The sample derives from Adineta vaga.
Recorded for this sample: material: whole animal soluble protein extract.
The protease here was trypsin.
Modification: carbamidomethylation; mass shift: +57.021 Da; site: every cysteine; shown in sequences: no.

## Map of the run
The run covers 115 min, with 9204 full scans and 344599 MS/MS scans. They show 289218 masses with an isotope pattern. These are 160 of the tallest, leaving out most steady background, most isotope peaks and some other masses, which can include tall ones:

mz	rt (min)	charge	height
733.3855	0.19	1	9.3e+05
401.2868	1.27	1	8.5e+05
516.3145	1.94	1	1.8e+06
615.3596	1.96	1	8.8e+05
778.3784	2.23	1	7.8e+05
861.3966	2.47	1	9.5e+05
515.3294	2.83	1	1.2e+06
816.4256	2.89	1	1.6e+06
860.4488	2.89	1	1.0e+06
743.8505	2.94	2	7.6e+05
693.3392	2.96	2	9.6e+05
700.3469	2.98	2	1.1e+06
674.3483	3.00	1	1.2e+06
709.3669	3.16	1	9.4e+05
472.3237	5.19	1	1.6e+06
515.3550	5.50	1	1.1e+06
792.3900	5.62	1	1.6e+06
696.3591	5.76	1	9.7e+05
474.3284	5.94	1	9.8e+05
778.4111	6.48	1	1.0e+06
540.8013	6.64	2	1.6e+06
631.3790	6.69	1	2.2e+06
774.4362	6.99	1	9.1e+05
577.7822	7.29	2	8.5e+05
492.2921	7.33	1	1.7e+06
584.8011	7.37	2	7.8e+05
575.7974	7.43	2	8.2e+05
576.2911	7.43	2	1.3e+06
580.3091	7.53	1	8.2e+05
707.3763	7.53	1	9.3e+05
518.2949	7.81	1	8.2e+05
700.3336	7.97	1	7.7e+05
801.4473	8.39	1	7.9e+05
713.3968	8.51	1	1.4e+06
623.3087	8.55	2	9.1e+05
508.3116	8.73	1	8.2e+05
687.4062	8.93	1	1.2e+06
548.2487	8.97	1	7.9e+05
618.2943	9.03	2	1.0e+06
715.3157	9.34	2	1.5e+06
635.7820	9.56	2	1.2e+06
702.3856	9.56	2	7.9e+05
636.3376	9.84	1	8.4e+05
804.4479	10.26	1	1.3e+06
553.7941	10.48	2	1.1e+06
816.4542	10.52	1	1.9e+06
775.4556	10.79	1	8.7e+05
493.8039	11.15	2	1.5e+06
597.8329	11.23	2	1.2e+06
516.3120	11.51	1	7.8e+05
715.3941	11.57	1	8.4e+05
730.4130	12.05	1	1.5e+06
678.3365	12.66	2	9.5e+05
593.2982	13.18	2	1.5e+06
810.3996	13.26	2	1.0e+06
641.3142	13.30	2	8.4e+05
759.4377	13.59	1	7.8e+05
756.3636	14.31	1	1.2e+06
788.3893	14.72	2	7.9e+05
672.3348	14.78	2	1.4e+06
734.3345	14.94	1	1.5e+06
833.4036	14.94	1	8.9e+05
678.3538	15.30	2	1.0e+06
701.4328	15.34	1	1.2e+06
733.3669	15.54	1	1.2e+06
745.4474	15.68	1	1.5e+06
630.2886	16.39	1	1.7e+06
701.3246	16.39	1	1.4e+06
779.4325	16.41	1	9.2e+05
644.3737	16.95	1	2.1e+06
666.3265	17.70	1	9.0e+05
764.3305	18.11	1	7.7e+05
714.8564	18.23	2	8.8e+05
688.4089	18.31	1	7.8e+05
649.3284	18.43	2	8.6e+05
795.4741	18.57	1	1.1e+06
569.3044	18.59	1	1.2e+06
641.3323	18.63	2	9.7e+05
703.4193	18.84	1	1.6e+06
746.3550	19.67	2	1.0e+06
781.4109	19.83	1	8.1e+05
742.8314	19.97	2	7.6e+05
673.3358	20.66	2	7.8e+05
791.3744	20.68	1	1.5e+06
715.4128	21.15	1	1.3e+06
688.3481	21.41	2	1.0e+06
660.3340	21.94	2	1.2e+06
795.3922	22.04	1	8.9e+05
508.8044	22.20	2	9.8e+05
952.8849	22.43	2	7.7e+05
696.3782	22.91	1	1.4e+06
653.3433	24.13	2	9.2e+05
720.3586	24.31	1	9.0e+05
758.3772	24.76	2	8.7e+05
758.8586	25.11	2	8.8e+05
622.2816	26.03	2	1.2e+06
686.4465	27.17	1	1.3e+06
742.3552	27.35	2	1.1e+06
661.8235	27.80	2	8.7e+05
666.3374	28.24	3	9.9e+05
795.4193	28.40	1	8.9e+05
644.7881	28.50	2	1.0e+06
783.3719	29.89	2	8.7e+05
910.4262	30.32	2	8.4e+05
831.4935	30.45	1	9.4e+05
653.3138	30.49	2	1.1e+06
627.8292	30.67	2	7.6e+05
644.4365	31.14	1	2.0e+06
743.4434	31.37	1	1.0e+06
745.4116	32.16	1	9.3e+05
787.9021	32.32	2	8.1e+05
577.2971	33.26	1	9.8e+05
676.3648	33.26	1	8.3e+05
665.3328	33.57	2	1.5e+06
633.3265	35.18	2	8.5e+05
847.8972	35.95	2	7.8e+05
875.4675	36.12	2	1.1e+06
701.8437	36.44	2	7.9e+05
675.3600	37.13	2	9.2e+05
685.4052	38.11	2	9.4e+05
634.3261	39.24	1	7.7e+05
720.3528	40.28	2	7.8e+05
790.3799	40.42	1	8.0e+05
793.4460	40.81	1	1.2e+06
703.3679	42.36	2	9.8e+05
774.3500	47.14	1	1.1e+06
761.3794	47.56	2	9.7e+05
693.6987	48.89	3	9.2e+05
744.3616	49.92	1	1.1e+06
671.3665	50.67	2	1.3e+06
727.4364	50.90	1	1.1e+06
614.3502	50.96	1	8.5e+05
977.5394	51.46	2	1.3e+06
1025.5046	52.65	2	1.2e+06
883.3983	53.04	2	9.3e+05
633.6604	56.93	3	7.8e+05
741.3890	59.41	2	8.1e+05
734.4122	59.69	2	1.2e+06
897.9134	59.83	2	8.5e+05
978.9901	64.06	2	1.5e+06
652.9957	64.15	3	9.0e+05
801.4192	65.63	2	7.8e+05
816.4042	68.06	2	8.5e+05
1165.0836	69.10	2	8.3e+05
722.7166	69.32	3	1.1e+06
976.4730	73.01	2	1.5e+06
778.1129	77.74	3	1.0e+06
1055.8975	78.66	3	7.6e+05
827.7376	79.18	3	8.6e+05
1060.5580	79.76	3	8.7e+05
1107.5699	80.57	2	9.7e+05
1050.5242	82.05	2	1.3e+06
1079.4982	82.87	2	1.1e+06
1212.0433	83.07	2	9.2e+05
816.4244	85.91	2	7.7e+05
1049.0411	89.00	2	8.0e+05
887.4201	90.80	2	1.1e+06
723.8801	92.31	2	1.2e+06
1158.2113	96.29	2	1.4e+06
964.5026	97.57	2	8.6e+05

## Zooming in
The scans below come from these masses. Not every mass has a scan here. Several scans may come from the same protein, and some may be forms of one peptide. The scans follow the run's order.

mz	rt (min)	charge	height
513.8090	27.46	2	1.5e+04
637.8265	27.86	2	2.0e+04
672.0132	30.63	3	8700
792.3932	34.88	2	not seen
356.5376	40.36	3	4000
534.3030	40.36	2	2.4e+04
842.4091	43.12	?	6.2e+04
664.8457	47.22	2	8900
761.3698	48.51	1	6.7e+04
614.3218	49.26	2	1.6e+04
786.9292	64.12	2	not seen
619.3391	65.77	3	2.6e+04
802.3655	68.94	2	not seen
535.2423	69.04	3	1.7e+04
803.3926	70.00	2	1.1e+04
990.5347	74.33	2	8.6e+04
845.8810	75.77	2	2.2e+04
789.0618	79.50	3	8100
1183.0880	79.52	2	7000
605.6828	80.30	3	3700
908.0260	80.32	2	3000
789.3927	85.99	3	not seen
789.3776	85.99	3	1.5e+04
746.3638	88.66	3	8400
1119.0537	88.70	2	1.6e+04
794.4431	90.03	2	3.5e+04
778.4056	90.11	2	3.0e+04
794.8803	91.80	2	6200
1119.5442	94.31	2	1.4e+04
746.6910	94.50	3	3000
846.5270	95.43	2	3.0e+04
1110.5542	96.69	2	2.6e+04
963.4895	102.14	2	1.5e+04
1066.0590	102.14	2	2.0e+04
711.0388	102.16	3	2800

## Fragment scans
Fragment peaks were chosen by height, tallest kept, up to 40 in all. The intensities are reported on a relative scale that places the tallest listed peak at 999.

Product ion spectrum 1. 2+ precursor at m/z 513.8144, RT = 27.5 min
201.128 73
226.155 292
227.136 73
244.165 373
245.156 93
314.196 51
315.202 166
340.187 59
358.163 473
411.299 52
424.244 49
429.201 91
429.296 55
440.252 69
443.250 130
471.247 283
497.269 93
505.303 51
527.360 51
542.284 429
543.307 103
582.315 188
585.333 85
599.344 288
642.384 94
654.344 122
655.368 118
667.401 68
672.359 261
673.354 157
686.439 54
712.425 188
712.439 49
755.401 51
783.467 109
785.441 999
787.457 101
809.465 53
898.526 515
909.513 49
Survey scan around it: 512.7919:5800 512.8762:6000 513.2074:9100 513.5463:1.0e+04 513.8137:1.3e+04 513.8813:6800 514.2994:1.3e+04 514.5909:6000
Possible peptides:
1) KIIEDLAPK [low]
2) KLIEDLAPK [low]
From: 26S proteasome non-ATPase regulatory subunit 13 (JYZ213_LOCUS15892, A0A814GPS1, Adineta steineri)
Explained peaks, taking the likeliest candidate: 226.155 = y2-H2O+, 227.136 = y2-NH3+, 244.165 = y2+, 315.202 = y3+, 358.163 = internal-IED, 429.201 = internal-EDLA, 471.247 = internal-IIED, 505.303 = precursor-NH3++, 543.307 = y5+, 582.315 = b5-NH3+, 599.344 = b5+, 654.344 = y6-H2O+, 672.359 = y6+, 712.425 = b6+, 783.467 = b7+, 785.441 = y7+, 898.526 = y8+

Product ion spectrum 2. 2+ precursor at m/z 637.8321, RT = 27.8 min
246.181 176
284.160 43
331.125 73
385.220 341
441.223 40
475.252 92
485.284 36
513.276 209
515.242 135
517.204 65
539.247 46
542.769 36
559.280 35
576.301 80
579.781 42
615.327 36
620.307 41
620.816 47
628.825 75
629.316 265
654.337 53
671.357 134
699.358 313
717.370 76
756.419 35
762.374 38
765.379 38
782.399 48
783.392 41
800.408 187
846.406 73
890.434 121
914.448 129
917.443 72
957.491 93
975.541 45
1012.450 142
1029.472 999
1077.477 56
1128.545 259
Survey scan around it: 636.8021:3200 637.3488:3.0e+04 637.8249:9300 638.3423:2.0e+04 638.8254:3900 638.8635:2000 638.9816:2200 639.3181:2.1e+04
Possible peptides:
1) RLDQWTNDVK [high]
From: a variant or close relative of 26S proteasome non-ATPase regulatory subunit 13 (JYZ213_LOCUS15892, A0A814GPS1, Adineta steineri)
Explained peaks: 246.181 = y2+, 331.125 = internal-TND, 385.220 = b3+, 475.252 = y4+, 485.284 = a4+, 513.276 = b4+, 515.242 = b8++, 517.204 = internal-WTND, 559.280 = y5-NH3+, 576.301 = y5+, 628.825 = precursor-H2O++, 629.316 = precursor-NH3++, 699.358 = b5+, 762.374 = y6+, 782.399 = b6-H2O+, 800.408 = b6+, 890.434 = y7+, 914.448 = b7+, 1012.450 = b8-NH3+, 1029.472 = b8+, 1128.545 = b9+

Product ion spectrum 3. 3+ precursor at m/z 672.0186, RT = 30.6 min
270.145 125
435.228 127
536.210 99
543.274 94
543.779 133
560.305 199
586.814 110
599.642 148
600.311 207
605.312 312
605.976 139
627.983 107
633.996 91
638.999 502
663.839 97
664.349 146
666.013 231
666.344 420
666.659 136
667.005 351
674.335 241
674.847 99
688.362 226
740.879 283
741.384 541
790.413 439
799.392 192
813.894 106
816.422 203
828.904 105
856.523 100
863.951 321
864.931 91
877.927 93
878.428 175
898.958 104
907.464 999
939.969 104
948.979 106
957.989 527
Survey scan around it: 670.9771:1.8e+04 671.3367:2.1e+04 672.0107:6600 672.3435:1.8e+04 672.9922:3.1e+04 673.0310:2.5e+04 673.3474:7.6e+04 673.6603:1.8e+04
Possible peptides:
1) VTSFVHRD[Methyl]ELQQGDQLK [low]
2) VTSFVHRDE[Methyl]LQQGDQLK [very low]
3) VTSFVHR[Methyl]DELQQGDQLK [very low]
From: a variant or close relative of 26S proteasome non-ATPase regulatory subunit 13 (JYZ213_LOCUS15892, A0A814GPS1, Adineta steineri)
Explained peaks, taking the likeliest candidate: 270.145 = b3-H2O+, 435.228 = b4+, 543.274 = b9++, 560.305 = y5+, 605.312 = y15+++, 663.839 = b11++, 666.013 = precursor-H2O+++, 666.344 = precursor-NH3+++, 688.362 = y6+, 740.879 = y12++, 790.413 = y13++, 799.392 = y7-NH3+, 813.894 = b14++, 816.422 = y7+, 863.951 = y14++, 877.927 = b15++, 878.428 = b15++ iso1, 898.958 = y15-NH3++, 907.464 = y15++, 948.979 = y16-H2O++, 957.989 = y16++

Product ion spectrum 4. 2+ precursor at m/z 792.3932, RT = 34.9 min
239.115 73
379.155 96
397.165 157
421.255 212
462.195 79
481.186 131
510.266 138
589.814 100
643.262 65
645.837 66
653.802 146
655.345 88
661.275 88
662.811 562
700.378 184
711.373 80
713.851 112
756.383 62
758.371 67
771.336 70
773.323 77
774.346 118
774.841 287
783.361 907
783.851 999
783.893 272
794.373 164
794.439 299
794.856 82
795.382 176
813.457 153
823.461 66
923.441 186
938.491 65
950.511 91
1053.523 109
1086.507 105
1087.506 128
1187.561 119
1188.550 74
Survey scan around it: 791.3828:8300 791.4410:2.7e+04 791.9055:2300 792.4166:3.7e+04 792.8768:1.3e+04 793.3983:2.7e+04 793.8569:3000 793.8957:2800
Possible peptides: unassigned

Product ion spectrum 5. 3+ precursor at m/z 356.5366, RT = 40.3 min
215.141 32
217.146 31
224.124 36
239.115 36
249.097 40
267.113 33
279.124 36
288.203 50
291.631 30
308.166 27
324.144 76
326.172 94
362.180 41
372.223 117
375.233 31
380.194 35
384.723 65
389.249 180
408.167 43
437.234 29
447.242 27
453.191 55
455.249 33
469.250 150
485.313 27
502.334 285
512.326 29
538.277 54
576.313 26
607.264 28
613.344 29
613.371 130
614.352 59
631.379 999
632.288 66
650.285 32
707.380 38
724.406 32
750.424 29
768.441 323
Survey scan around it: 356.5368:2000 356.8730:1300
Possible peptides:
1) LWHELTLR [high]
From: 26S proteasome non-ATPase regulatory subunit 13 (JYZ213_LOCUS15892, A0A814GPS1, Adineta steineri)
Explained peaks: 215.141 = internal-LT, 288.203 = y2+, 324.144 = internal-WH, 362.180 = internal-HEL-H2O, 372.223 = y3-NH3+, 380.194 = internal-HEL, 384.723 = y6++, 389.249 = y3+, 437.234 = b3+, 447.242 = b7++, 453.191 = internal-WHE, 469.250 = y7-NH3++, 485.313 = y4-NH3+, 502.334 = y4+, 613.371 = y5-H2O+, 614.352 = y5-NH3+, 631.379 = y5+, 750.424 = y6-H2O+, 768.441 = y6+

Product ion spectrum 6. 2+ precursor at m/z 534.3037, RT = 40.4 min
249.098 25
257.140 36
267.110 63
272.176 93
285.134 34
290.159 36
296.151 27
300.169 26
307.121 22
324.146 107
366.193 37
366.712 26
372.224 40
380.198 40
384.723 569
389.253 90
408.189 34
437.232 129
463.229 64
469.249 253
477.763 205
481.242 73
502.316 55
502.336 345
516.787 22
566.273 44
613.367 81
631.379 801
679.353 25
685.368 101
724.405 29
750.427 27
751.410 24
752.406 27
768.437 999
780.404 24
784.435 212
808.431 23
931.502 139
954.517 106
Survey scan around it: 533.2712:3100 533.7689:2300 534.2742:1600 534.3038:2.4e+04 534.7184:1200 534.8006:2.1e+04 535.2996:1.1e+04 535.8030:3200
The same neutral mass as scan 5, in a different charge state and at about the same time. The peaks in common include that scan's b3+, y3+, y4+, y5+, y6+ and y6++.
Possible peptides:
1) LWHELTLR [high]
From: 26S proteasome non-ATPase regulatory subunit 13 (JYZ213_LOCUS15892, A0A814GPS1, Adineta steineri)
Explained peaks: 249.098 = internal-HE-H2O, 267.110 = internal-HE, 272.176 = a2+, 296.151 = internal-WH-CO, 300.169 = b2+, 324.146 = internal-WH, 372.224 = y3-NH3+, 384.723 = y6++, 389.253 = y3+, 437.232 = b3+, 469.249 = y7-NH3++, 477.763 = y7++, 481.242 = internal-HELT, 502.336 = y4+, 566.273 = b4+, 613.367 = y5-H2O+, 631.379 = y5+, 679.353 = b5+, 750.427 = y6-H2O+, 751.410 = y6-NH3+, 752.406 = a6+, 768.437 = y6+, 780.404 = b6+, 954.517 = y7+

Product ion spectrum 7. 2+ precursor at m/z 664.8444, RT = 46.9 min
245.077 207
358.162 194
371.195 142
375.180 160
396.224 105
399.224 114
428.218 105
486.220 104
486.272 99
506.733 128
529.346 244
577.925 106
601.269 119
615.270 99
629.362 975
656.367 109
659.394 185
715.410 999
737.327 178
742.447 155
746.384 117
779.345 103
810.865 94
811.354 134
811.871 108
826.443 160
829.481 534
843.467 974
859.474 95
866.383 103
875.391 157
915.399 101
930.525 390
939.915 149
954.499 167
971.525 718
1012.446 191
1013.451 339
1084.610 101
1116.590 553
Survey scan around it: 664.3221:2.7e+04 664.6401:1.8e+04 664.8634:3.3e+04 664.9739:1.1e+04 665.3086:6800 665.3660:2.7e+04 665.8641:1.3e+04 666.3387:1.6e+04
Possible peptides: none found

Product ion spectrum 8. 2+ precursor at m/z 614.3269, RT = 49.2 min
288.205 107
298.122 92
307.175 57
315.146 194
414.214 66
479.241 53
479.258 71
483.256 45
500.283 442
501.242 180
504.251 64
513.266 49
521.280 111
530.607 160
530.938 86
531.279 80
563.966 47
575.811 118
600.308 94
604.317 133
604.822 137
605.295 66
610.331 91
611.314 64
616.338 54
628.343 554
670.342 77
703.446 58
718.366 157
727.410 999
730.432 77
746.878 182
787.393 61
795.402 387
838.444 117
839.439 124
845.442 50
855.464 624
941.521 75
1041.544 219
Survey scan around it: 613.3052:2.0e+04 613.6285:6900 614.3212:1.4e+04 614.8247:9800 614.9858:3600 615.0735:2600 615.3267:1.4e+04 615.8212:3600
Possible peptides:
1) SVWQVQPDLR [high]
From: a variant or close relative of 26S proteasome non-ATPase regulatory subunit 13 (JYZ213_LOCUS15892, A0A814GPS1, Adineta steineri)
Explained peaks: 288.205 = y2+, 315.146 = internal-WQ, 414.214 = internal-VWQ, 483.256 = y4-NH3+, 500.283 = y4+, 501.242 = b4+, 521.280 = y8++, 600.308 = b5+, 610.331 = y5-H2O+, 611.314 = y5-NH3+, 628.343 = y5+, 727.410 = y6+, 838.444 = y7-NH3+, 855.464 = y7+, 1041.544 = y8+

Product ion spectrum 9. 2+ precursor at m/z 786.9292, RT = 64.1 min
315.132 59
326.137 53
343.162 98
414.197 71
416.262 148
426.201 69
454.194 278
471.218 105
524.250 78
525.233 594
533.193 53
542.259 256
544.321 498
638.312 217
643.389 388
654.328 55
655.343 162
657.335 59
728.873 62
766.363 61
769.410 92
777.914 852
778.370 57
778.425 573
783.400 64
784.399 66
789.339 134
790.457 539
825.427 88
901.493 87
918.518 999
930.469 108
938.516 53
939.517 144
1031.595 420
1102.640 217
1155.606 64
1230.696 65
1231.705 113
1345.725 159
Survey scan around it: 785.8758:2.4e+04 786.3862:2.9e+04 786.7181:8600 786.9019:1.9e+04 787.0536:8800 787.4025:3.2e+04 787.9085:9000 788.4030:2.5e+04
Possible peptides:
1) QVDQAIQFVQQIR [high]
From: 26S proteasome non-ATPase regulatory subunit 13 (JYZ213_LOCUS15892, A0A814GPS1, Adineta steineri)
Explained peaks: 315.132 = internal-DQA, 326.137 = b3-NH3+, 343.162 = b3+, 414.197 = internal-VDQA, 416.262 = y3+, 454.194 = b4-NH3+, 471.218 = b4+, 524.250 = b5-H2O+, 525.233 = b5-NH3+, 542.259 = b5+, 544.321 = y4+, 638.312 = b6-NH3+, 643.389 = y5+, 655.343 = b6+, 783.400 = b7+, 790.457 = y6+, 901.493 = y7-NH3+, 918.518 = y7+, 930.469 = b8+, 1031.595 = y8+, 1102.640 = y9+, 1230.696 = y10+, 1345.725 = y11+

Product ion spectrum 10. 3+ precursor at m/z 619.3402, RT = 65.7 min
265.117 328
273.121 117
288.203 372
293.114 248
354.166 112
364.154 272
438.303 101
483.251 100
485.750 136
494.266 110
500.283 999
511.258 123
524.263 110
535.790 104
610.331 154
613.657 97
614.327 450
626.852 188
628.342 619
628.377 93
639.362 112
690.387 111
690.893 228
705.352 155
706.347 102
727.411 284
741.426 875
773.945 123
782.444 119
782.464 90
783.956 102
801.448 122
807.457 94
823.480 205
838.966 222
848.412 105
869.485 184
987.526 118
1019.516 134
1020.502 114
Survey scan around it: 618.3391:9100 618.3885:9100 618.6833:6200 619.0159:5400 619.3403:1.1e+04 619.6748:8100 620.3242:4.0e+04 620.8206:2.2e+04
Possible peptides:
1) YEALKPVWQIQPDLR [high]
From: a variant or close relative of 26S proteasome non-ATPase regulatory subunit 13 (JYZ213_LOCUS15892, A0A814GPS1, Adineta steineri)
Explained peaks: 265.117 = a2+, 288.203 = y2+, 293.114 = b2+, 364.154 = b3+, 483.251 = y4-NH3+, 485.750 = b8-NH3++, 494.266 = b8++, 500.283 = y4+, 610.331 = y5-H2O+, 613.657 = precursor-NH3+++, 628.342 = y5+, 690.387 = y11++, 741.426 = y6+, 773.945 = y13-NH3++, 782.464 = y13++, 801.448 = b7+, 869.485 = y7+, 987.526 = b8+

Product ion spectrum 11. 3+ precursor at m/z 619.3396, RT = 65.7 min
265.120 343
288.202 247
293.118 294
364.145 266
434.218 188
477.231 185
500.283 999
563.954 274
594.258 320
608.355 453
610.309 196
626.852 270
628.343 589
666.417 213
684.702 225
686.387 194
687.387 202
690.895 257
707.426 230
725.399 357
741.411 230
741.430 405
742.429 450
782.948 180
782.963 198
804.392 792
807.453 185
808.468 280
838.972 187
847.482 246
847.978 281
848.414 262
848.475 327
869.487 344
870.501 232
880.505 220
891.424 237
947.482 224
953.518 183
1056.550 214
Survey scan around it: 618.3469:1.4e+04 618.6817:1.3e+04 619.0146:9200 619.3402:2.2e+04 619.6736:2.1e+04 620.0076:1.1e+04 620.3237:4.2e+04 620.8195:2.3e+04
Same precursor as scan 10 and at about the same time. Recurring here: scan 10's b2+, b3+, y2+, y4+, y5+, y6+ and y7+.
Possible peptides:
1) YEALKPVWQIQPDLR [high]
From: a variant or close relative of 26S proteasome non-ATPase regulatory subunit 13 (JYZ213_LOCUS15892, A0A814GPS1, Adineta steineri)
Explained peaks: 265.120 = a2+, 288.202 = y2+, 293.118 = b2+, 364.145 = b3+, 477.231 = b4+, 500.283 = y4+, 628.343 = y5+, 741.430 = y6+, 869.487 = y7+

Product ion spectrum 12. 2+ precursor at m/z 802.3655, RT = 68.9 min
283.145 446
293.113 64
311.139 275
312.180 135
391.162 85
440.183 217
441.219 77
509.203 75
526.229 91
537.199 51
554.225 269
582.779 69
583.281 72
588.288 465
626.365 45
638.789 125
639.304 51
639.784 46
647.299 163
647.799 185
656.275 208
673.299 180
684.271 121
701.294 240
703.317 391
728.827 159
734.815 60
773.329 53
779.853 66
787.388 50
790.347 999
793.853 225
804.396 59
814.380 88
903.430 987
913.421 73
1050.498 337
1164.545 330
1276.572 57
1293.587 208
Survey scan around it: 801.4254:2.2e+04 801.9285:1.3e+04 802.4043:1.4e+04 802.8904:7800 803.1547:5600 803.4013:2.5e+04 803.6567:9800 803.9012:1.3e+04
Possible peptides:
1) FYENFLSDFEHR [high]
From: 26S proteasome non-ATPase regulatory subunit 13 (JYZ213_LOCUS15892, A0A814GPS1, Adineta steineri)
Explained peaks: 283.145 = a2+, 293.113 = internal-YE, 311.139 = b2+, 312.180 = y2+, 391.162 = internal-ENF, 440.183 = b3+, 441.219 = y3+, 526.229 = a4+, 537.199 = b4-NH3+, 554.225 = b4+, 582.779 = y9++, 583.281 = y9++ iso1, 588.288 = y4+, 638.789 = y10-NH3++, 647.299 = y10++, 647.799 = y10++ iso1, 673.299 = a5+, 684.271 = b5-NH3+, 701.294 = b5+, 703.317 = y5+, 728.827 = y11++, 773.329 = y6-NH3+, 790.347 = y6+, 793.853 = precursor-NH3++, 814.380 = b6+, 903.430 = y7+, 1050.498 = y8+, 1164.545 = y9+, 1276.572 = y10-NH3+, 1293.587 = y10+

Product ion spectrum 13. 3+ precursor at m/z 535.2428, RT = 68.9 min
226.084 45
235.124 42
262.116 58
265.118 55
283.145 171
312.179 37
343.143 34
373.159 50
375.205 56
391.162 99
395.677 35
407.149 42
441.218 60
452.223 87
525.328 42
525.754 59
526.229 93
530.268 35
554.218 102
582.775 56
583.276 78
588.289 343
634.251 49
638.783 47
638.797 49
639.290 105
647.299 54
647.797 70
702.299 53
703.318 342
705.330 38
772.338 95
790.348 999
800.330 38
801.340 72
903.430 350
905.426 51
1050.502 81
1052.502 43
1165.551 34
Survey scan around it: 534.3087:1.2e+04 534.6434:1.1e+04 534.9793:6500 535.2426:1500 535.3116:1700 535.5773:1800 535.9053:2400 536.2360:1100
The same neutral mass as scan 12, at another charge and at about the same time. Recurring here: that scan's y3+, y4+, y5+, y6+, y7+, y8+, y9++ and y10++.
Possible peptides:
1) FYENFLSDFEHR [high]
From: 26S proteasome non-ATPase regulatory subunit 13 (JYZ213_LOCUS15892, A0A814GPS1, Adineta steineri)
Explained peaks: 283.145 = a2+, 312.179 = y2+, 375.205 = internal-NFL, 391.162 = internal-ENF, 395.677 = y6++, 441.218 = y3+, 452.223 = y7++, 525.754 = y8++, 526.229 = a4+, 554.218 = b4+, 582.775 = y9++, 583.276 = y9++ iso1, 588.289 = y4+, 638.783 = y10-NH3++, 647.299 = y10++, 647.797 = y10++ iso1, 703.318 = y5+, 772.338 = y6-H2O+, 790.348 = y6+, 903.430 = y7+, 1050.502 = y8+

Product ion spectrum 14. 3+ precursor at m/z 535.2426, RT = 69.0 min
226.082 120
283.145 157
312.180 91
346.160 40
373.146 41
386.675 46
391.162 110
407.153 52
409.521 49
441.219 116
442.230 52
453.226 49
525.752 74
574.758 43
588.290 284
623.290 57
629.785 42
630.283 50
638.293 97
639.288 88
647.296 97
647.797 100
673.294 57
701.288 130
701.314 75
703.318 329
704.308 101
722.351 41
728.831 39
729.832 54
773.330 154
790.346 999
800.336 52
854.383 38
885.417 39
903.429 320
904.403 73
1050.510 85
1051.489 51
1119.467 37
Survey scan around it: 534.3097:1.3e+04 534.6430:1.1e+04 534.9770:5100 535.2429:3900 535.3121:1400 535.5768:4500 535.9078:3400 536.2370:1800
The same precursor as scan 13 and at about the same time. The peaks in common include scan 13's y3+, y4+, y5+, y6+, y7+, y8+, y8++ and y10++.
Possible peptides:
1) FYENFLSDFEHR [high]
From: 26S proteasome non-ATPase regulatory subunit 13 (JYZ213_LOCUS15892, A0A814GPS1, Adineta steineri)
Explained peaks: 283.145 = a2+, 312.180 = y2+, 386.675 = y6-H2O++, 391.162 = internal-ENF, 407.153 = internal-YEN, 441.219 = y3+, 525.752 = y8++, 588.290 = y4+, 638.293 = y10-H2O++, 647.296 = y10++, 647.797 = y10++ iso1, 673.294 = a5+, 701.288 = b5+, 703.318 = y5+, 728.831 = y11++, 773.330 = y6-NH3+, 790.346 = y6+, 885.417 = y7-H2O+, 903.429 = y7+, 1050.510 = y8+

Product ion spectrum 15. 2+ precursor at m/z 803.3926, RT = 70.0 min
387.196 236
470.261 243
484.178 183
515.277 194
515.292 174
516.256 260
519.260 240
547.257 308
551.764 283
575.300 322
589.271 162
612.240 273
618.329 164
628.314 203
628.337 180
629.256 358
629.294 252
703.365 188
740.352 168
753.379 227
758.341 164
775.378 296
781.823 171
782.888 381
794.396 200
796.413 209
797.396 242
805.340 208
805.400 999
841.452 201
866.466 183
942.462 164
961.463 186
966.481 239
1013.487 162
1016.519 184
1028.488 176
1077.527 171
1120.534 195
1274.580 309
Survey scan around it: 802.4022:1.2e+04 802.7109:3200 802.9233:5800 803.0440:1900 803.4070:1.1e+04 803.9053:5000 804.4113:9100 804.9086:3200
Possible peptides:
1) QM[Oxidation]SALVEQQAGDILS [fairly high]
From: a variant or close relative of 26S proteasome non-ATPase regulatory subunit 13 (JYZ213_LOCUS15892, A0A814GPS1, Adineta steineri)
Explained peaks: 470.261 = internal-LVEQ, 519.260 = a5+, 547.257 = b5+, 575.300 = y6+, 628.314 = b6-H2O+, 629.294 = b6-NH3+, 703.365 = y7+, 758.341 = b7-NH3+, 775.378 = b7+, 794.396 = precursor-H2O++, 942.462 = y9-H2O+, 1013.487 = b9-H2O+, 1274.580 = b12+

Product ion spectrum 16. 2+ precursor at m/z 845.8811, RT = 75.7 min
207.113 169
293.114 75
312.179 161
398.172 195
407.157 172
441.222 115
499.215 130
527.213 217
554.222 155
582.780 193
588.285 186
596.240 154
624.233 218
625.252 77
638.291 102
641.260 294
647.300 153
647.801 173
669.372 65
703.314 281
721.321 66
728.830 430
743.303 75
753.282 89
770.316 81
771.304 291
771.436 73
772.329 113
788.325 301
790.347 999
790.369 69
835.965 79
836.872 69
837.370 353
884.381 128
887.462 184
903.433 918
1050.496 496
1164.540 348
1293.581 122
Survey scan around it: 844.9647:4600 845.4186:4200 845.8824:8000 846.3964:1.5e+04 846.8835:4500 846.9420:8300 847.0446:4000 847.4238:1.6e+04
Compared with scan 12, this peptide measures about 87.03 Da heavier. Shared peaks include that scan's y6+, y7+, y8+, y9+, y9++, y10+, y10++ and y11++. Shifted by that mass: scan 12's b2+ to 398.172 (b3+ here), b3+ to 527.213 (b4+ here), b4+ to 641.260 (b5+ here), b5+ to 788.325 (b6+ here).
Possible peptides:
1) SFYENFLSDFEHR [high]
From: a variant or close relative of 26S proteasome non-ATPase regulatory subunit 13 (JYZ213_LOCUS15892, A0A814GPS1, Adineta steineri)
Explained peaks: 207.113 = a2+, 293.114 = internal-YE, 312.179 = y2+, 398.172 = b3+, 407.157 = internal-YEN, 441.222 = y3+, 499.215 = a4+, 527.213 = b4+, 554.222 = internal-FYEN, 582.780 = y9++, 588.285 = y4+, 624.233 = b5-NH3+, 638.291 = y10-H2O++, 641.260 = b5+, 647.300 = y10++, 647.801 = y10++ iso1, 703.314 = y5+, 728.830 = y11++, 770.316 = b6-H2O+, 771.304 = b6-NH3+, 772.329 = y6-H2O+, 788.325 = b6+, 790.347 = y6+, 836.872 = precursor-H2O++, 837.370 = precursor-NH3++, 884.381 = b7-NH3+, 903.433 = y7+, 1050.496 = y8+, 1164.540 = y9+, 1293.581 = y10+

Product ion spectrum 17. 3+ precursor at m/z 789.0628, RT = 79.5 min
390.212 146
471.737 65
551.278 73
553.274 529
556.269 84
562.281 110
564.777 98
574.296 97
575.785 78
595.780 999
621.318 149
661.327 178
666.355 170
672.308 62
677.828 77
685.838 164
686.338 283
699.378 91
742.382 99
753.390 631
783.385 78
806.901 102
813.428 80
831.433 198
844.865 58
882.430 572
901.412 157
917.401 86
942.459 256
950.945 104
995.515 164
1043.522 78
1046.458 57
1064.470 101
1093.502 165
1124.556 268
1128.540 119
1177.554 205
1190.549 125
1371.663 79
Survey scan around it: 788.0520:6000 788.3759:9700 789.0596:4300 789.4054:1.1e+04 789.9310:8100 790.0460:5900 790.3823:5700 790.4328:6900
Possible peptides:
1) KSNGGALANEWLELESLYQSR [high]
From: 26S proteasome non-ATPase regulatory subunit 13 (JYZ213_LOCUS15892, A0A814GPS1, Adineta steineri)
Explained peaks: 390.212 = y3+, 471.737 = b10++, 553.274 = y4+, 556.269 = b11-NH3++, 564.777 = b11++, 621.318 = b12++, 666.355 = y5+, 685.838 = b13++, 699.378 = b8+, 742.382 = b14++, 753.390 = y6+, 783.385 = precursor-NH3+++, 806.901 = b15++, 813.428 = b9+, 882.430 = y7+, 942.459 = b10+, 995.515 = y8+, 1043.522 = b19-H2O++, 1124.556 = y9+, 1128.540 = b11+
Likely co-fragmented peptide: FESEHSISFIPPDGEFELMR [z=3] - 917.401 = b8+, 1064.470 = b9+, 1093.502 = y9+, 1177.554 = b10+, 1190.549 = y10+, 1371.663 = b12+

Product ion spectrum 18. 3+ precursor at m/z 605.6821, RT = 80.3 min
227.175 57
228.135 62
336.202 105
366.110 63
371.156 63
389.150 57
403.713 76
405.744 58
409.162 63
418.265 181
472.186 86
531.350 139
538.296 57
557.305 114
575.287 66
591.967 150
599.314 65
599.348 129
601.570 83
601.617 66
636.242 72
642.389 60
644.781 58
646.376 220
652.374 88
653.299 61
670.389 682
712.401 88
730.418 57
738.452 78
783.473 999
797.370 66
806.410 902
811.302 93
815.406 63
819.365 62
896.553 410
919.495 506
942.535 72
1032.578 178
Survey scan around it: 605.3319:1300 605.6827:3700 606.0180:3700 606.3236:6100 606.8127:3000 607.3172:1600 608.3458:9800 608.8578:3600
Possible peptides:
1) VKANSLAVLLCDITIGK [fairly high]
From: 26S proteasome non-ATPase regulatory subunit 13 (JYZ213_LOCUS15892, A0A814GPS1, Adineta steineri)
Explained peaks: 227.175 = internal-LL, 389.150 = internal-LCD, 403.713 = y7++, 418.265 = y4+, 531.350 = y5+, 646.376 = y6+, 783.473 = b8+, 806.410 = y7+, 896.553 = b9+, 919.495 = y8+, 1032.578 = y9+

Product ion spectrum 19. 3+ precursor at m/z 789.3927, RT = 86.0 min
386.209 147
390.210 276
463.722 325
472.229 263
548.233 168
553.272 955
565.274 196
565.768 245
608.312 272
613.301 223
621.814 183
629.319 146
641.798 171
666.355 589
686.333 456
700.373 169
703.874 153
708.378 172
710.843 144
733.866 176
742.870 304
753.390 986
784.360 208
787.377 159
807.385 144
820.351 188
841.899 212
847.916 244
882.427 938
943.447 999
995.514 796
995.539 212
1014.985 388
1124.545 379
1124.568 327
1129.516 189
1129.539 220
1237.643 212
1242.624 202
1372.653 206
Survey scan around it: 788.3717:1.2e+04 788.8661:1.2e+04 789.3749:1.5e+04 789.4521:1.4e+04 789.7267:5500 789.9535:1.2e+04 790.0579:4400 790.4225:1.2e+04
Against scan 17, this peptide measures about 0.99 Da heavier. Recurring here: that scan's y3+, y4+, y5+, y6+, y7+, y8+ and y9+. Shifted by that mass, divided by the ion's charge: that scan's b8+ to 700.373, b10+ to 943.447, b10++ to 472.229, b11+ to 1129.516, b11++ to 565.274.
Possible peptides:
1) KSN[Deamidated]GGALANEWLELESLYQSR [fairly high]
From: 26S proteasome non-ATPase regulatory subunit 13 (JYZ213_LOCUS15892, A0A814GPS1, Adineta steineri)
Explained peaks: 390.210 = y3+, 463.722 = b10-NH3++, 472.229 = b10++, 553.272 = y4+, 565.274 = b11++, 613.301 = b12-NH3++, 621.814 = b12++, 629.319 = b7+, 666.355 = y5+, 686.333 = b13++, 700.373 = b8+, 733.866 = b14-H2O++, 742.870 = b14++, 753.390 = y6+, 807.385 = b15++, 841.899 = b16-H2O++, 882.427 = y7+, 943.447 = b10+, 995.514 = y8+, 1124.568 = y9+, 1129.516 = b11+, 1237.643 = y10+, 1242.624 = b12+

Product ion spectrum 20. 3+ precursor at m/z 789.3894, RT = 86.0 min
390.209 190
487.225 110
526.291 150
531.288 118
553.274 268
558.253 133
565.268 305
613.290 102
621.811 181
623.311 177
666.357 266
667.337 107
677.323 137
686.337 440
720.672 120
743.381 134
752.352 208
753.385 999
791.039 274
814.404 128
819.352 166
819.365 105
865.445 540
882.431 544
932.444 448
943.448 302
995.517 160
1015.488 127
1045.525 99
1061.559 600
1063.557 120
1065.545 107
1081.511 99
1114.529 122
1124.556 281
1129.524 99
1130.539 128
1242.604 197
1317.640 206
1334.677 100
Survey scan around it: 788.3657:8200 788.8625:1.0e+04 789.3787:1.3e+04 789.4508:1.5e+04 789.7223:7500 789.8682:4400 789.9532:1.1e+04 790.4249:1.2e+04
Same precursor as scan 19 and at about the same time. The peaks in common include that scan's b13++, y3+, y4+, y5+, y6+, y7+, y8+ and y9+.
Possible peptides:
1) KSN[Deamidated]GGALANEWLELESLYQSR [medium]
2) KSNGGALAN[Deamidated]EWLELESLYQSR [very low]
From: 26S proteasome non-ATPase regulatory subunit 13 (JYZ213_LOCUS15892, A0A814GPS1, Adineta steineri)
Explained peaks, taking the likeliest candidate: 390.209 = y3+, 553.274 = y4+, 558.253 = internal-EWLE, 565.268 = b11++, 613.290 = b12-NH3++, 621.811 = b12++, 666.357 = y5+, 677.323 = b13-H2O++, 686.337 = b13++, 753.385 = y6+, 814.404 = b9+, 882.431 = y7+, 943.448 = b10+, 995.517 = y8+, 1124.556 = y9+, 1129.524 = b11+, 1242.604 = b12+

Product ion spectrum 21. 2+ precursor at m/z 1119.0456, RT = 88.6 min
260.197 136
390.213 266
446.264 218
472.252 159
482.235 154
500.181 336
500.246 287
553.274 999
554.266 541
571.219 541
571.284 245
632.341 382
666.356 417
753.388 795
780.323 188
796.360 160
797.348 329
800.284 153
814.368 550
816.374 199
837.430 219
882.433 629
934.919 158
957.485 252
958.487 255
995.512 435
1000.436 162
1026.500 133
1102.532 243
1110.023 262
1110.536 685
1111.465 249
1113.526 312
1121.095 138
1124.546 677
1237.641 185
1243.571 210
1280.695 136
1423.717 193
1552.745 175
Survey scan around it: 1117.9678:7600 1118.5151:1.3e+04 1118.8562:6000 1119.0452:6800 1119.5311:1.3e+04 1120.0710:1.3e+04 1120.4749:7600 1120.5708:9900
Compared with scan 17, this peptide measures about 128.09 Da lighter. Shared peaks include that scan's y3+, y4+, y5+, y6+, y7+, y8+ and y9+. Moved by the same mass: that scan's b8+ to 571.284 (b7+ here), b10+ to 814.368 (b9+ here), b11+ to 1000.436 (b10+ here).
Possible peptides:
1) SNGGALANEWLELESLYQSR [high]
From: 26S proteasome non-ATPase regulatory subunit 13 (JYZ213_LOCUS15892, A0A814GPS1, Adineta steineri)
Explained peaks: 390.213 = y3+, 472.252 = a6+, 482.235 = b6-H2O+, 500.246 = b6+, 553.274 = y4+, 571.284 = b7+, 666.356 = y5+, 753.388 = y6+, 796.360 = b9-H2O+, 797.348 = b9-NH3+, 814.368 = b9+, 882.433 = y7+, 995.512 = y8+, 1000.436 = b10+, 1110.023 = precursor-H2O++, 1110.536 = precursor-NH3++, 1113.526 = b11+, 1124.546 = y9+, 1237.641 = y10+, 1423.717 = y11+, 1552.745 = y12+

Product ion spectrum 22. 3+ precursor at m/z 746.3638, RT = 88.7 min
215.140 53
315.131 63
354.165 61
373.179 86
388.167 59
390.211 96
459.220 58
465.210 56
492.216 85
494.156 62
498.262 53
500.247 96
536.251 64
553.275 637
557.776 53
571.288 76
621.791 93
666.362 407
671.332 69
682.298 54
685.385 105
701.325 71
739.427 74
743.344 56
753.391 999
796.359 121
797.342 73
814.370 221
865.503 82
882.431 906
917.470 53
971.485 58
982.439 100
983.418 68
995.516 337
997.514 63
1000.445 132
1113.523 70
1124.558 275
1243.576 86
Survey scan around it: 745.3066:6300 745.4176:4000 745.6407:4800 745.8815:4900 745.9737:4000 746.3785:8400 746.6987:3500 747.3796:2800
The same neutral mass as scan 21, in a different charge state and at about the same time. Shared peaks include that scan's b11+, y3+, y4+, y5+, y6+, y7+, y8+ and y9+.
Possible peptides:
1) SNGGALANEWLELESLYQSR [high]
From: 26S proteasome non-ATPase regulatory subunit 13 (JYZ213_LOCUS15892, A0A814GPS1, Adineta steineri)
Explained peaks: 315.131 = internal-ANE, 373.179 = y3-NH3+, 390.211 = y3+, 498.262 = y8++, 500.247 = b6+, 536.251 = y4-NH3+, 553.275 = y4+, 571.288 = b7+, 666.362 = y5+, 753.391 = y6+, 796.359 = b9-H2O+, 797.342 = b9-NH3+, 814.370 = b9+, 882.431 = y7+, 982.439 = b10-H2O+, 983.418 = b10-NH3+, 995.516 = y8+, 1000.445 = b10+, 1113.523 = b11+, 1124.558 = y9+

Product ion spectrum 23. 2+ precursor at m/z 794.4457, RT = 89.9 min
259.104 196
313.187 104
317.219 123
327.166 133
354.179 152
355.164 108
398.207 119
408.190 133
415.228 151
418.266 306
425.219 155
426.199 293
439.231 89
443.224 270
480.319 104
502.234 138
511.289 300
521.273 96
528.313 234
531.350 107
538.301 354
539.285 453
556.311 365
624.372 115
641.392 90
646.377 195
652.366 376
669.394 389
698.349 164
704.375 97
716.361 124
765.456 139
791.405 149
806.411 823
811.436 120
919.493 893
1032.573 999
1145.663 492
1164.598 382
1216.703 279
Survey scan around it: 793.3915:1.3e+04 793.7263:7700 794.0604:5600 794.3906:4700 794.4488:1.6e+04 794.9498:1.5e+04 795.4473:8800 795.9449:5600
Compared with scan 18, this peptide measures about 227.15 Da lighter. The peaks in common include that scan's y4+, y5+, y6+, y7+, y8+ and y9+. Shifted by that mass: that scan's b8+ to 556.311 (b6+ here), b9+ to 669.394 (b7+ here).
Possible peptides:
1) ANSLAVLLCDITIGK [high]
From: 26S proteasome non-ATPase regulatory subunit 13 (JYZ213_LOCUS15892, A0A814GPS1, Adineta steineri)
Explained peaks: 317.219 = y3+, 418.266 = y4+, 439.231 = b5-H2O+, 502.234 = internal-LLCD, 528.313 = a6+, 531.350 = y5+, 538.301 = b6-H2O+, 539.285 = b6-NH3+, 556.311 = b6+, 646.377 = y6+, 652.366 = b7-NH3+, 669.394 = b7+, 765.456 = b8-NH3+, 806.411 = y7+, 919.493 = y8+, 1032.573 = y9+

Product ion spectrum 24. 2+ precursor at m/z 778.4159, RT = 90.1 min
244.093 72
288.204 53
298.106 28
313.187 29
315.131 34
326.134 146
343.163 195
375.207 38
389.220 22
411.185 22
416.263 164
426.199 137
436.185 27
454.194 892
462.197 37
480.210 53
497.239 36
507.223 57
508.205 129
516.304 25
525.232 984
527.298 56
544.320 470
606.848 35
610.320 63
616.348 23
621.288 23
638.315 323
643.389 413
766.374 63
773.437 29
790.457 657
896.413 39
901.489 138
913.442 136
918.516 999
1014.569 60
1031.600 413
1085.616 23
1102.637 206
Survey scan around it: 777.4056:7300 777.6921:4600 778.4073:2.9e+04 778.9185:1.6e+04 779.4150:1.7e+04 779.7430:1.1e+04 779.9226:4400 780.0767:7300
Against scan 9, the neutral mass is about 17.03 Da lighter. The peaks in common include scan 9's y3+, y4+, y5+, y6+, y7+, y8+ and y9+. Shifted by that mass: that scan's b3+ to 326.134, b4+ to 454.194, b5+ to 525.232, b6+ to 638.315, b7+ to 766.374.
Possible peptides:
1) [Gln->pyro-Glu]-QVDQAIQFVQQIR [high]
From: 26S proteasome non-ATPase regulatory subunit 13 (JYZ213_LOCUS15892, A0A814GPS1, Adineta steineri)
Explained peaks: 244.093 = internal-DQ, 288.204 = y2+, 313.187 = internal-QAI, 315.131 = internal-DQA, 326.134 = b3+, 343.163 = internal-VDQ, 389.220 = internal-IQF, 416.263 = y3+, 426.199 = a4+, 436.185 = b4-H2O+, 454.194 = b4+, 497.239 = a5+, 507.223 = b5-H2O+, 508.205 = b5-NH3+, 516.304 = y8++, 525.232 = b5+, 527.298 = y4-NH3+, 544.320 = y4+, 610.320 = a6+, 621.288 = b6-NH3+, 638.315 = b6+, 643.389 = y5+, 766.374 = b7+, 773.437 = y6-NH3+, 790.457 = y6+, 896.413 = b8-NH3+, 901.489 = y7-NH3+, 913.442 = b8+, 918.516 = y7+, 1014.569 = y8-NH3+, 1031.600 = y8+, 1085.616 = y9-NH3+, 1102.637 = y9+

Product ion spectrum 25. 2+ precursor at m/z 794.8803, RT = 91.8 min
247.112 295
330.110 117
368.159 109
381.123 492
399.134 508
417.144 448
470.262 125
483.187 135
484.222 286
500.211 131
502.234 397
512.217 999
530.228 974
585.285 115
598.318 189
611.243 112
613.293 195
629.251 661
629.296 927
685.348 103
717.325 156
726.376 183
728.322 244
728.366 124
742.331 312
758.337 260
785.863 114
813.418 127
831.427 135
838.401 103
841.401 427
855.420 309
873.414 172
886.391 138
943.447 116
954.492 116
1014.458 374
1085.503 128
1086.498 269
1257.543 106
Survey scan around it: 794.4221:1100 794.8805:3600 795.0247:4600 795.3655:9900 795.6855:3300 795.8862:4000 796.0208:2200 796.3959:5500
Relative to scan 15, this peptide measures about 17.02 Da lighter. Moved by the same mass: that scan's b5+ to 530.228, b7+ to 758.337, b12+ to 1257.543.
Possible peptides:
1) [Gln->pyro-Glu]-QM[Oxidation]SALVEQQAGDILS [high]
From: a variant or close relative of 26S proteasome non-ATPase regulatory subunit 13 (JYZ213_LOCUS15892, A0A814GPS1, Adineta steineri)
Explained peaks: 399.134 = b4-H2O+, 417.144 = b4+, 470.262 = internal-LVEQ, 502.234 = a5+, 512.217 = b5-H2O+, 530.228 = b5+, 629.296 = b6+, 685.348 = y7-H2O+, 758.337 = b7+, 813.418 = y8-H2O+, 831.427 = y8+, 886.391 = b8+, 943.447 = y9-NH3+, 1014.458 = b9+, 1085.503 = b10+, 1257.543 = b12+

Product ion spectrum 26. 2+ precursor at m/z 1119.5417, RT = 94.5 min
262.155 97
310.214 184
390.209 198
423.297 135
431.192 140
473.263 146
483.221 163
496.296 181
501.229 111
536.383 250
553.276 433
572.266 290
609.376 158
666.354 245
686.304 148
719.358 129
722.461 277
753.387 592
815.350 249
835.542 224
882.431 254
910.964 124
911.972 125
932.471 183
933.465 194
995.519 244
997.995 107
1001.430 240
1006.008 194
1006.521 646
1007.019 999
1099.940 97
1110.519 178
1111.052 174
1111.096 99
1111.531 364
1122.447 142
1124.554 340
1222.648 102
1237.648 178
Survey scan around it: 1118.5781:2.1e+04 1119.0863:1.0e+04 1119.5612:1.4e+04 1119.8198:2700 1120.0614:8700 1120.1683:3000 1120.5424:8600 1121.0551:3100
Relative to scan 21, the neutral mass is about 0.99 Da heavier. Recurring here: scan 21's y3+, y4+, y5+, y6+, y7+, y8+, y9+ and y10+. Moved by the same mass: that scan's b6+ to 501.229, b7+ to 572.266, b9+ to 815.350, b10+ to 1001.430.
Possible peptides:
1) SN[Deamidated]GGALANEWLELESLYQSR [fairly high]
From: 26S proteasome non-ATPase regulatory subunit 13 (JYZ213_LOCUS15892, A0A814GPS1, Adineta steineri)
Explained peaks: 390.209 = y3+, 483.221 = b6-H2O+, 501.229 = b6+, 553.276 = y4+, 572.266 = b7+, 666.354 = y5+, 686.304 = b8+, 753.387 = y6+, 815.350 = b9+, 882.431 = y7+, 995.519 = y8+, 1001.430 = b10+, 1110.519 = precursor-H2O++, 1124.554 = y9+, 1237.648 = y10+

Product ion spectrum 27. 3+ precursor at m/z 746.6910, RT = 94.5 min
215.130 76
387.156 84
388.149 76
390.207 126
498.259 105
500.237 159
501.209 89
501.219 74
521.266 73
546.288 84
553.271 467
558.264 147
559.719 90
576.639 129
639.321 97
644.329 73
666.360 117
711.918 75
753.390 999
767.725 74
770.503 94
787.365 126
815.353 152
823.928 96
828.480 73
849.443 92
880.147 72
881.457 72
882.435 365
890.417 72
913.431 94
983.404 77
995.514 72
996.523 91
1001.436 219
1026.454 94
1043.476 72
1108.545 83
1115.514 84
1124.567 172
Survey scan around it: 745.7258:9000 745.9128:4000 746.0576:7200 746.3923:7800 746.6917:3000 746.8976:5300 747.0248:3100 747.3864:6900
The same neutral mass as scan 26, at another charge and at about the same time. Recurring here: that scan's b10+, y3+, y4+, y5+, y6+, y7+, y8+ and y9+.
Possible peptides:
1) SN[Deamidated]GGALANEWLELESLYQSR [low]
2) SNGGALAN[Deamidated]EWLELESLYQSR [very low]
From: 26S proteasome non-ATPase regulatory subunit 13 (JYZ213_LOCUS15892, A0A814GPS1, Adineta steineri)
Explained peaks, taking the likeliest candidate: 388.149 = b5+, 390.207 = y3+, 498.259 = y8++, 501.209 = internal-ANEW, 553.271 = y4+, 666.360 = y5+, 753.390 = y6+, 815.353 = b9+, 882.435 = y7+, 983.404 = b10-H2O+, 995.514 = y8+, 1001.436 = b10+, 1124.567 = y9+

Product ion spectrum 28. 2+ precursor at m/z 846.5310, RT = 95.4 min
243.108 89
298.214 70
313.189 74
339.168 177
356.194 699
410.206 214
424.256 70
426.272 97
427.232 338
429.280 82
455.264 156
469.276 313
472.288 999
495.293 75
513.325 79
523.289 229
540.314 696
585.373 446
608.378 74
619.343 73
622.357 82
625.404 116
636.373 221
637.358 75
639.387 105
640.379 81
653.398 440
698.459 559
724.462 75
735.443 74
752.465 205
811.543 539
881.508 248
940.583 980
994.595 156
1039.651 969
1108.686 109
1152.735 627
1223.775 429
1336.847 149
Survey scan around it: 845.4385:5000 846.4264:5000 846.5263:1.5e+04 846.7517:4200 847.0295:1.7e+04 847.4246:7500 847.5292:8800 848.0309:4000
Possible peptides:
1) INQLALVEIIIPISR [high]
From: a variant or close relative of 26S proteasome non-ATPase regulatory subunit 13 (JYZ213_LOCUS15892, A0A814GPS1, Adineta steineri)
Explained peaks: 243.108 = internal-NQ, 298.214 = internal-LAL, 313.189 = internal-QLA, 339.168 = b3-NH3+, 356.194 = b3+, 426.272 = internal-QLAL, 427.232 = internal-NQLA, 455.264 = y4-NH3+, 469.276 = b4+, 472.288 = y4+, 523.289 = b5-NH3+, 540.314 = b5+, 585.373 = y5+, 625.404 = a6+, 636.373 = b6-NH3+, 653.398 = b6+, 698.459 = y6+, 735.443 = b7-NH3+, 752.465 = b7+, 811.543 = y7+, 881.508 = b8+, 940.583 = y8+, 994.595 = b9+, 1039.651 = y9+, 1152.735 = y10+, 1223.775 = y11+, 1336.847 = y12+

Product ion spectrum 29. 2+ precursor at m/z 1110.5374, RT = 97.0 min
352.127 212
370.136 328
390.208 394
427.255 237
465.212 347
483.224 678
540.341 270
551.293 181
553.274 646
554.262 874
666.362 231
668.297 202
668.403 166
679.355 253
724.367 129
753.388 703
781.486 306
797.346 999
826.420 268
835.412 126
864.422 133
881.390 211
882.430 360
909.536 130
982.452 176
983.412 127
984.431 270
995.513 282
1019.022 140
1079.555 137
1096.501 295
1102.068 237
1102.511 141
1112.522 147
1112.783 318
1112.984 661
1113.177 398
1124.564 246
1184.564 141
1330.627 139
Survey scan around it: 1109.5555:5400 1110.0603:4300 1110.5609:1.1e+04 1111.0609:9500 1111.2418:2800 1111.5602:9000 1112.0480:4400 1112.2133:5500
Relative to scan 22, the neutral mass is about 17.01 Da lighter. Shared peaks include scan 22's y3+, y4+, y5+, y6+, y7+, y8+ and y9+. Shifted by that mass: scan 22's b9+ to 797.346, b11+ to 1096.501.
Possible peptides:
1) SN[Ammonia-loss]GGALANEWLELESLYQSR [medium]
From: 26S proteasome non-ATPase regulatory subunit 13 (JYZ213_LOCUS15892, A0A814GPS1, Adineta steineri), if the peptide is right
Explained peaks: 352.127 = b5-H2O+, 370.136 = b5+, 390.208 = y3+, 465.212 = b6-H2O+, 483.224 = b6+, 553.274 = y4+, 554.262 = b7+, 666.362 = y5+, 668.297 = b8+, 753.388 = y6+, 797.346 = b9+, 864.422 = y7-H2O+, 882.430 = y7+, 983.412 = b10+, 995.513 = y8+, 1096.501 = b11+, 1124.564 = y9+

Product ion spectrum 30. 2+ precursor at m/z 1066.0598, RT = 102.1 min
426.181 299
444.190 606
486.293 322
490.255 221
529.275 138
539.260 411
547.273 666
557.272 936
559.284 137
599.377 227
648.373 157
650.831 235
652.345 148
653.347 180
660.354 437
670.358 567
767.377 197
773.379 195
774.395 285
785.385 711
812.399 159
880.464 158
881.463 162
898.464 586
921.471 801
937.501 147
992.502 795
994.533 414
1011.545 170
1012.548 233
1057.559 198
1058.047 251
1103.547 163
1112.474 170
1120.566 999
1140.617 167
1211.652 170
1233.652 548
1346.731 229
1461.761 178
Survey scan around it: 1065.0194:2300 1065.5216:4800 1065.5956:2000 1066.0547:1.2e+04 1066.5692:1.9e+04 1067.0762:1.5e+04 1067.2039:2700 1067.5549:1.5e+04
Possible peptides:
1) EQWLIDLLQAFNIGDVEK [high]
From: a variant or close relative of 26S proteasome non-ATPase regulatory subunit 13 (JYZ213_LOCUS15892, A0A814GPS1, Adineta steineri)
Explained peaks: 426.181 = b3-H2O+, 444.190 = b3+, 490.255 = y4+, 529.275 = a4+, 539.260 = b4-H2O+, 547.273 = y5+, 557.272 = b4+, 652.345 = b5-H2O+, 660.354 = y6+, 670.358 = b5+, 767.377 = b6-H2O+, 774.395 = y7+, 785.385 = b6+, 880.464 = b7-H2O+, 881.463 = b7-H2O+ iso1, 898.464 = b7+, 921.471 = y8+, 937.501 = y16++, 992.502 = y9+, 994.533 = b8-NH3+, 1011.545 = b8+, 1057.559 = precursor-NH3++, 1103.547 = y10-NH3+, 1120.566 = y10+, 1233.652 = y11+, 1346.731 = y12+, 1461.761 = y13+

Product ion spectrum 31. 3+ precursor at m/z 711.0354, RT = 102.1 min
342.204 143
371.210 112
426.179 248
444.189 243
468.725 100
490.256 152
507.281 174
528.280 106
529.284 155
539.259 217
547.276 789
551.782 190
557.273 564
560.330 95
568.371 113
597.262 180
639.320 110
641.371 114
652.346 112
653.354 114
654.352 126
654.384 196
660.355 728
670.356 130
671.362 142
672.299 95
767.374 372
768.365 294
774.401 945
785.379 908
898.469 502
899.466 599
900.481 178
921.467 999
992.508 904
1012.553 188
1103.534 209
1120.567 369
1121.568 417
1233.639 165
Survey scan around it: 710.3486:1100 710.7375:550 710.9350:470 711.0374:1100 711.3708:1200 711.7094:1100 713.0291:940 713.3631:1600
Same neutral mass as scan 30, in a different charge state and at about the same time. The peaks in common include that scan's y4+, y5+, y6+, y7+, y8+, y9+, y10+ and y11+.
Possible peptides:
1) EQWLIDLLQAFNIGDVEK [fairly high]
From: a variant or close relative of 26S proteasome non-ATPase regulatory subunit 13 (JYZ213_LOCUS15892, A0A814GPS1, Adineta steineri)
Explained peaks: 342.204 = internal-LID, 426.179 = b3-H2O+, 444.189 = b3+, 490.256 = y4+, 528.280 = internal-WLID, 539.259 = b4-H2O+, 547.276 = y5+, 551.782 = y10-H2O++, 557.273 = b4+, 652.346 = b5-H2O+, 660.355 = y6+, 670.356 = b5+, 767.374 = b6-H2O+, 768.365 = b6-NH3+, 774.401 = y7+, 785.379 = b6+, 898.469 = b7+, 921.467 = y8+, 992.508 = y9+, 1103.534 = y10-NH3+, 1120.567 = y10+, 1121.568 = y10+ iso1, 1233.639 = y11+

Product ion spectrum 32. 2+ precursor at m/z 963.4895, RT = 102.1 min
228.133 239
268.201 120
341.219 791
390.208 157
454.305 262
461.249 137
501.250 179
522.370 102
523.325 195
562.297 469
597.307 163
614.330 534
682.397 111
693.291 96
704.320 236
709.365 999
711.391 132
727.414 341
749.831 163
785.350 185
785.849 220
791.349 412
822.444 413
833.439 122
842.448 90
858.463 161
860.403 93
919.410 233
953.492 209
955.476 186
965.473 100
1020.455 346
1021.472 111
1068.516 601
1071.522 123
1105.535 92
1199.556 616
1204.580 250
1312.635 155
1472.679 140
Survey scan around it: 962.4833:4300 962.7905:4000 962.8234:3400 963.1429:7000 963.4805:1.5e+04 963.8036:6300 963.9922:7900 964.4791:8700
Possible peptides:
1) INLLCLMDM[Oxidation]IFTAAGAR [fairly high]
From: a variant or close relative of 26S proteasome non-ATPase regulatory subunit 13 (JYZ213_LOCUS15892, A0A814GPS1, Adineta steineri)
Explained peaks: 228.133 = b2+, 341.219 = b3+, 454.305 = b4+, 501.250 = internal-NLLC, 597.307 = b5-NH3+, 614.330 = b5+, 727.414 = b6+, 858.463 = b7+, 953.492 = y9+, 955.476 = b8-H2O+, 1068.516 = y10+, 1199.556 = y11+, 1312.635 = y12+, 1472.679 = y13+
Likely co-fragmented peptide: DNNGTIDFTEFMLAIALTQSGDLDER [z=3] - 704.320 = y6+, 791.349 = y7+, 919.410 = y8+, 1020.455 = y9+, 1204.580 = y11+

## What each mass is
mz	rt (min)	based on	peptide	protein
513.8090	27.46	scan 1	KIIEDLAPK (I or L uncertain)	26S proteasome non-ATPase regulatory subunit 13 (A0A814GPS1)
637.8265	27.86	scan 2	RLDQWTNDVK	a variant or close relative of 26S proteasome non-ATPase regulatory subunit 13 (A0A814GPS1)
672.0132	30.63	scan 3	VTSFVHRD[Methyl]ELQQGDQLK (site uncertain)	a variant or close relative of 26S proteasome non-ATPase regulatory subunit 13 (A0A814GPS1)
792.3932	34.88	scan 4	unlabelled	-
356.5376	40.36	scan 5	LWHELTLR	26S proteasome non-ATPase regulatory subunit 13 (A0A814GPS1)
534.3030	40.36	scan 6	LWHELTLR	26S proteasome non-ATPase regulatory subunit 13 (A0A814GPS1)
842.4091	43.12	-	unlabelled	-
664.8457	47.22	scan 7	unlabelled	-
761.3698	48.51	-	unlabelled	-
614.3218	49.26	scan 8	SVWQVQPDLR	a variant or close relative of 26S proteasome non-ATPase regulatory subunit 13 (A0A814GPS1)
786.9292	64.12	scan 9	QVDQAIQFVQQIR	26S proteasome non-ATPase regulatory subunit 13 (A0A814GPS1)
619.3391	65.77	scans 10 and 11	YEALKPVWQIQPDLR	a variant or close relative of 26S proteasome non-ATPase regulatory subunit 13 (A0A814GPS1)
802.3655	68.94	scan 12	FYENFLSDFEHR	26S proteasome non-ATPase regulatory subunit 13 (A0A814GPS1)
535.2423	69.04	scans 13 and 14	FYENFLSDFEHR	26S proteasome non-ATPase regulatory subunit 13 (A0A814GPS1)
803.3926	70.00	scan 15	QM[Oxidation]SALVEQQAGDILS	a variant or close relative of 26S proteasome non-ATPase regulatory subunit 13 (A0A814GPS1)
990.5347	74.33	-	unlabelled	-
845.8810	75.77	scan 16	SFYENFLSDFEHR	a variant or close relative of 26S proteasome non-ATPase regulatory subunit 13 (A0A814GPS1)
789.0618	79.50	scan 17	KSNGGALANEWLELESLYQSR	26S proteasome non-ATPase regulatory subunit 13 (A0A814GPS1)
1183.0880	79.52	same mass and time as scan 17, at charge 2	KSNGGALANEWLELESLYQSR	26S proteasome non-ATPase regulatory subunit 13 (A0A814GPS1)
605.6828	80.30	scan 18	VKANSLAVLLCDITIGK	26S proteasome non-ATPase regulatory subunit 13 (A0A814GPS1)
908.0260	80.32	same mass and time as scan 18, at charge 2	VKANSLAVLLCDITIGK	26S proteasome non-ATPase regulatory subunit 13 (A0A814GPS1)
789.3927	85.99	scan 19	KSN[Deamidated]GGALANEWLELESLYQSR	26S proteasome non-ATPase regulatory subunit 13 (A0A814GPS1)
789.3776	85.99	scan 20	KSN[Deamidated]GGALANEWLELESLYQSR (site uncertain)	26S proteasome non-ATPase regulatory subunit 13 (A0A814GPS1)
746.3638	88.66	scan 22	SNGGALANEWLELESLYQSR	26S proteasome non-ATPase regulatory subunit 13 (A0A814GPS1)
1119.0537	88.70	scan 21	SNGGALANEWLELESLYQSR	26S proteasome non-ATPase regulatory subunit 13 (A0A814GPS1)
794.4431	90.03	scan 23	ANSLAVLLCDITIGK	26S proteasome non-ATPase regulatory subunit 13 (A0A814GPS1)
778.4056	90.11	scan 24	[Gln->pyro-Glu]-QVDQAIQFVQQIR	26S proteasome non-ATPase regulatory subunit 13 (A0A814GPS1)
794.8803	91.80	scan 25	[Gln->pyro-Glu]-QM[Oxidation]SALVEQQAGDILS	a variant or close relative of 26S proteasome non-ATPase regulatory subunit 13 (A0A814GPS1)
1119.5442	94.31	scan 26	SN[Deamidated]GGALANEWLELESLYQSR	26S proteasome non-ATPase regulatory subunit 13 (A0A814GPS1)
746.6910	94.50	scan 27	SN[Deamidated]GGALANEWLELESLYQSR (site uncertain)	26S proteasome non-ATPase regulatory subunit 13 (A0A814GPS1)
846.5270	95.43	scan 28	INQLALVEIIIPISR	a variant or close relative of 26S proteasome non-ATPase regulatory subunit 13 (A0A814GPS1)
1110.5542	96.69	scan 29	SN[Ammonia-loss]GGALANEWLELESLYQSR (uncertain)	26S proteasome non-ATPase regulatory subunit 13 (A0A814GPS1), if the peptide is right
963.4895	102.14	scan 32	INLLCLMDM[Oxidation]IFTAAGAR	a variant or close relative of 26S proteasome non-ATPase regulatory subunit 13 (A0A814GPS1)
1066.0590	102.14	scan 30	EQWLIDLLQAFNIGDVEK	a variant or close relative of 26S proteasome non-ATPase regulatory subunit 13 (A0A814GPS1)
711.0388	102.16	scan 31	EQWLIDLLQAFNIGDVEK	a variant or close relative of 26S proteasome non-ATPase regulatory subunit 13 (A0A814GPS1)

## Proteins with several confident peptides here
- Scans 1, 2, 3, 5, 6, 8, 9, 10, 11, 12, 13, 14, 15, 16, 17, 18, 19, 20, 21, 22, 23, 24, 25, 26, 27, 28, 30, 31 and 32: 17 peptides of 26S proteasome non-ATPase regulatory subunit 13 (JYZ213_LOCUS15892, A0A814GPS1, Adineta steineri) or of its close relatives. Scan 29 may belong here too.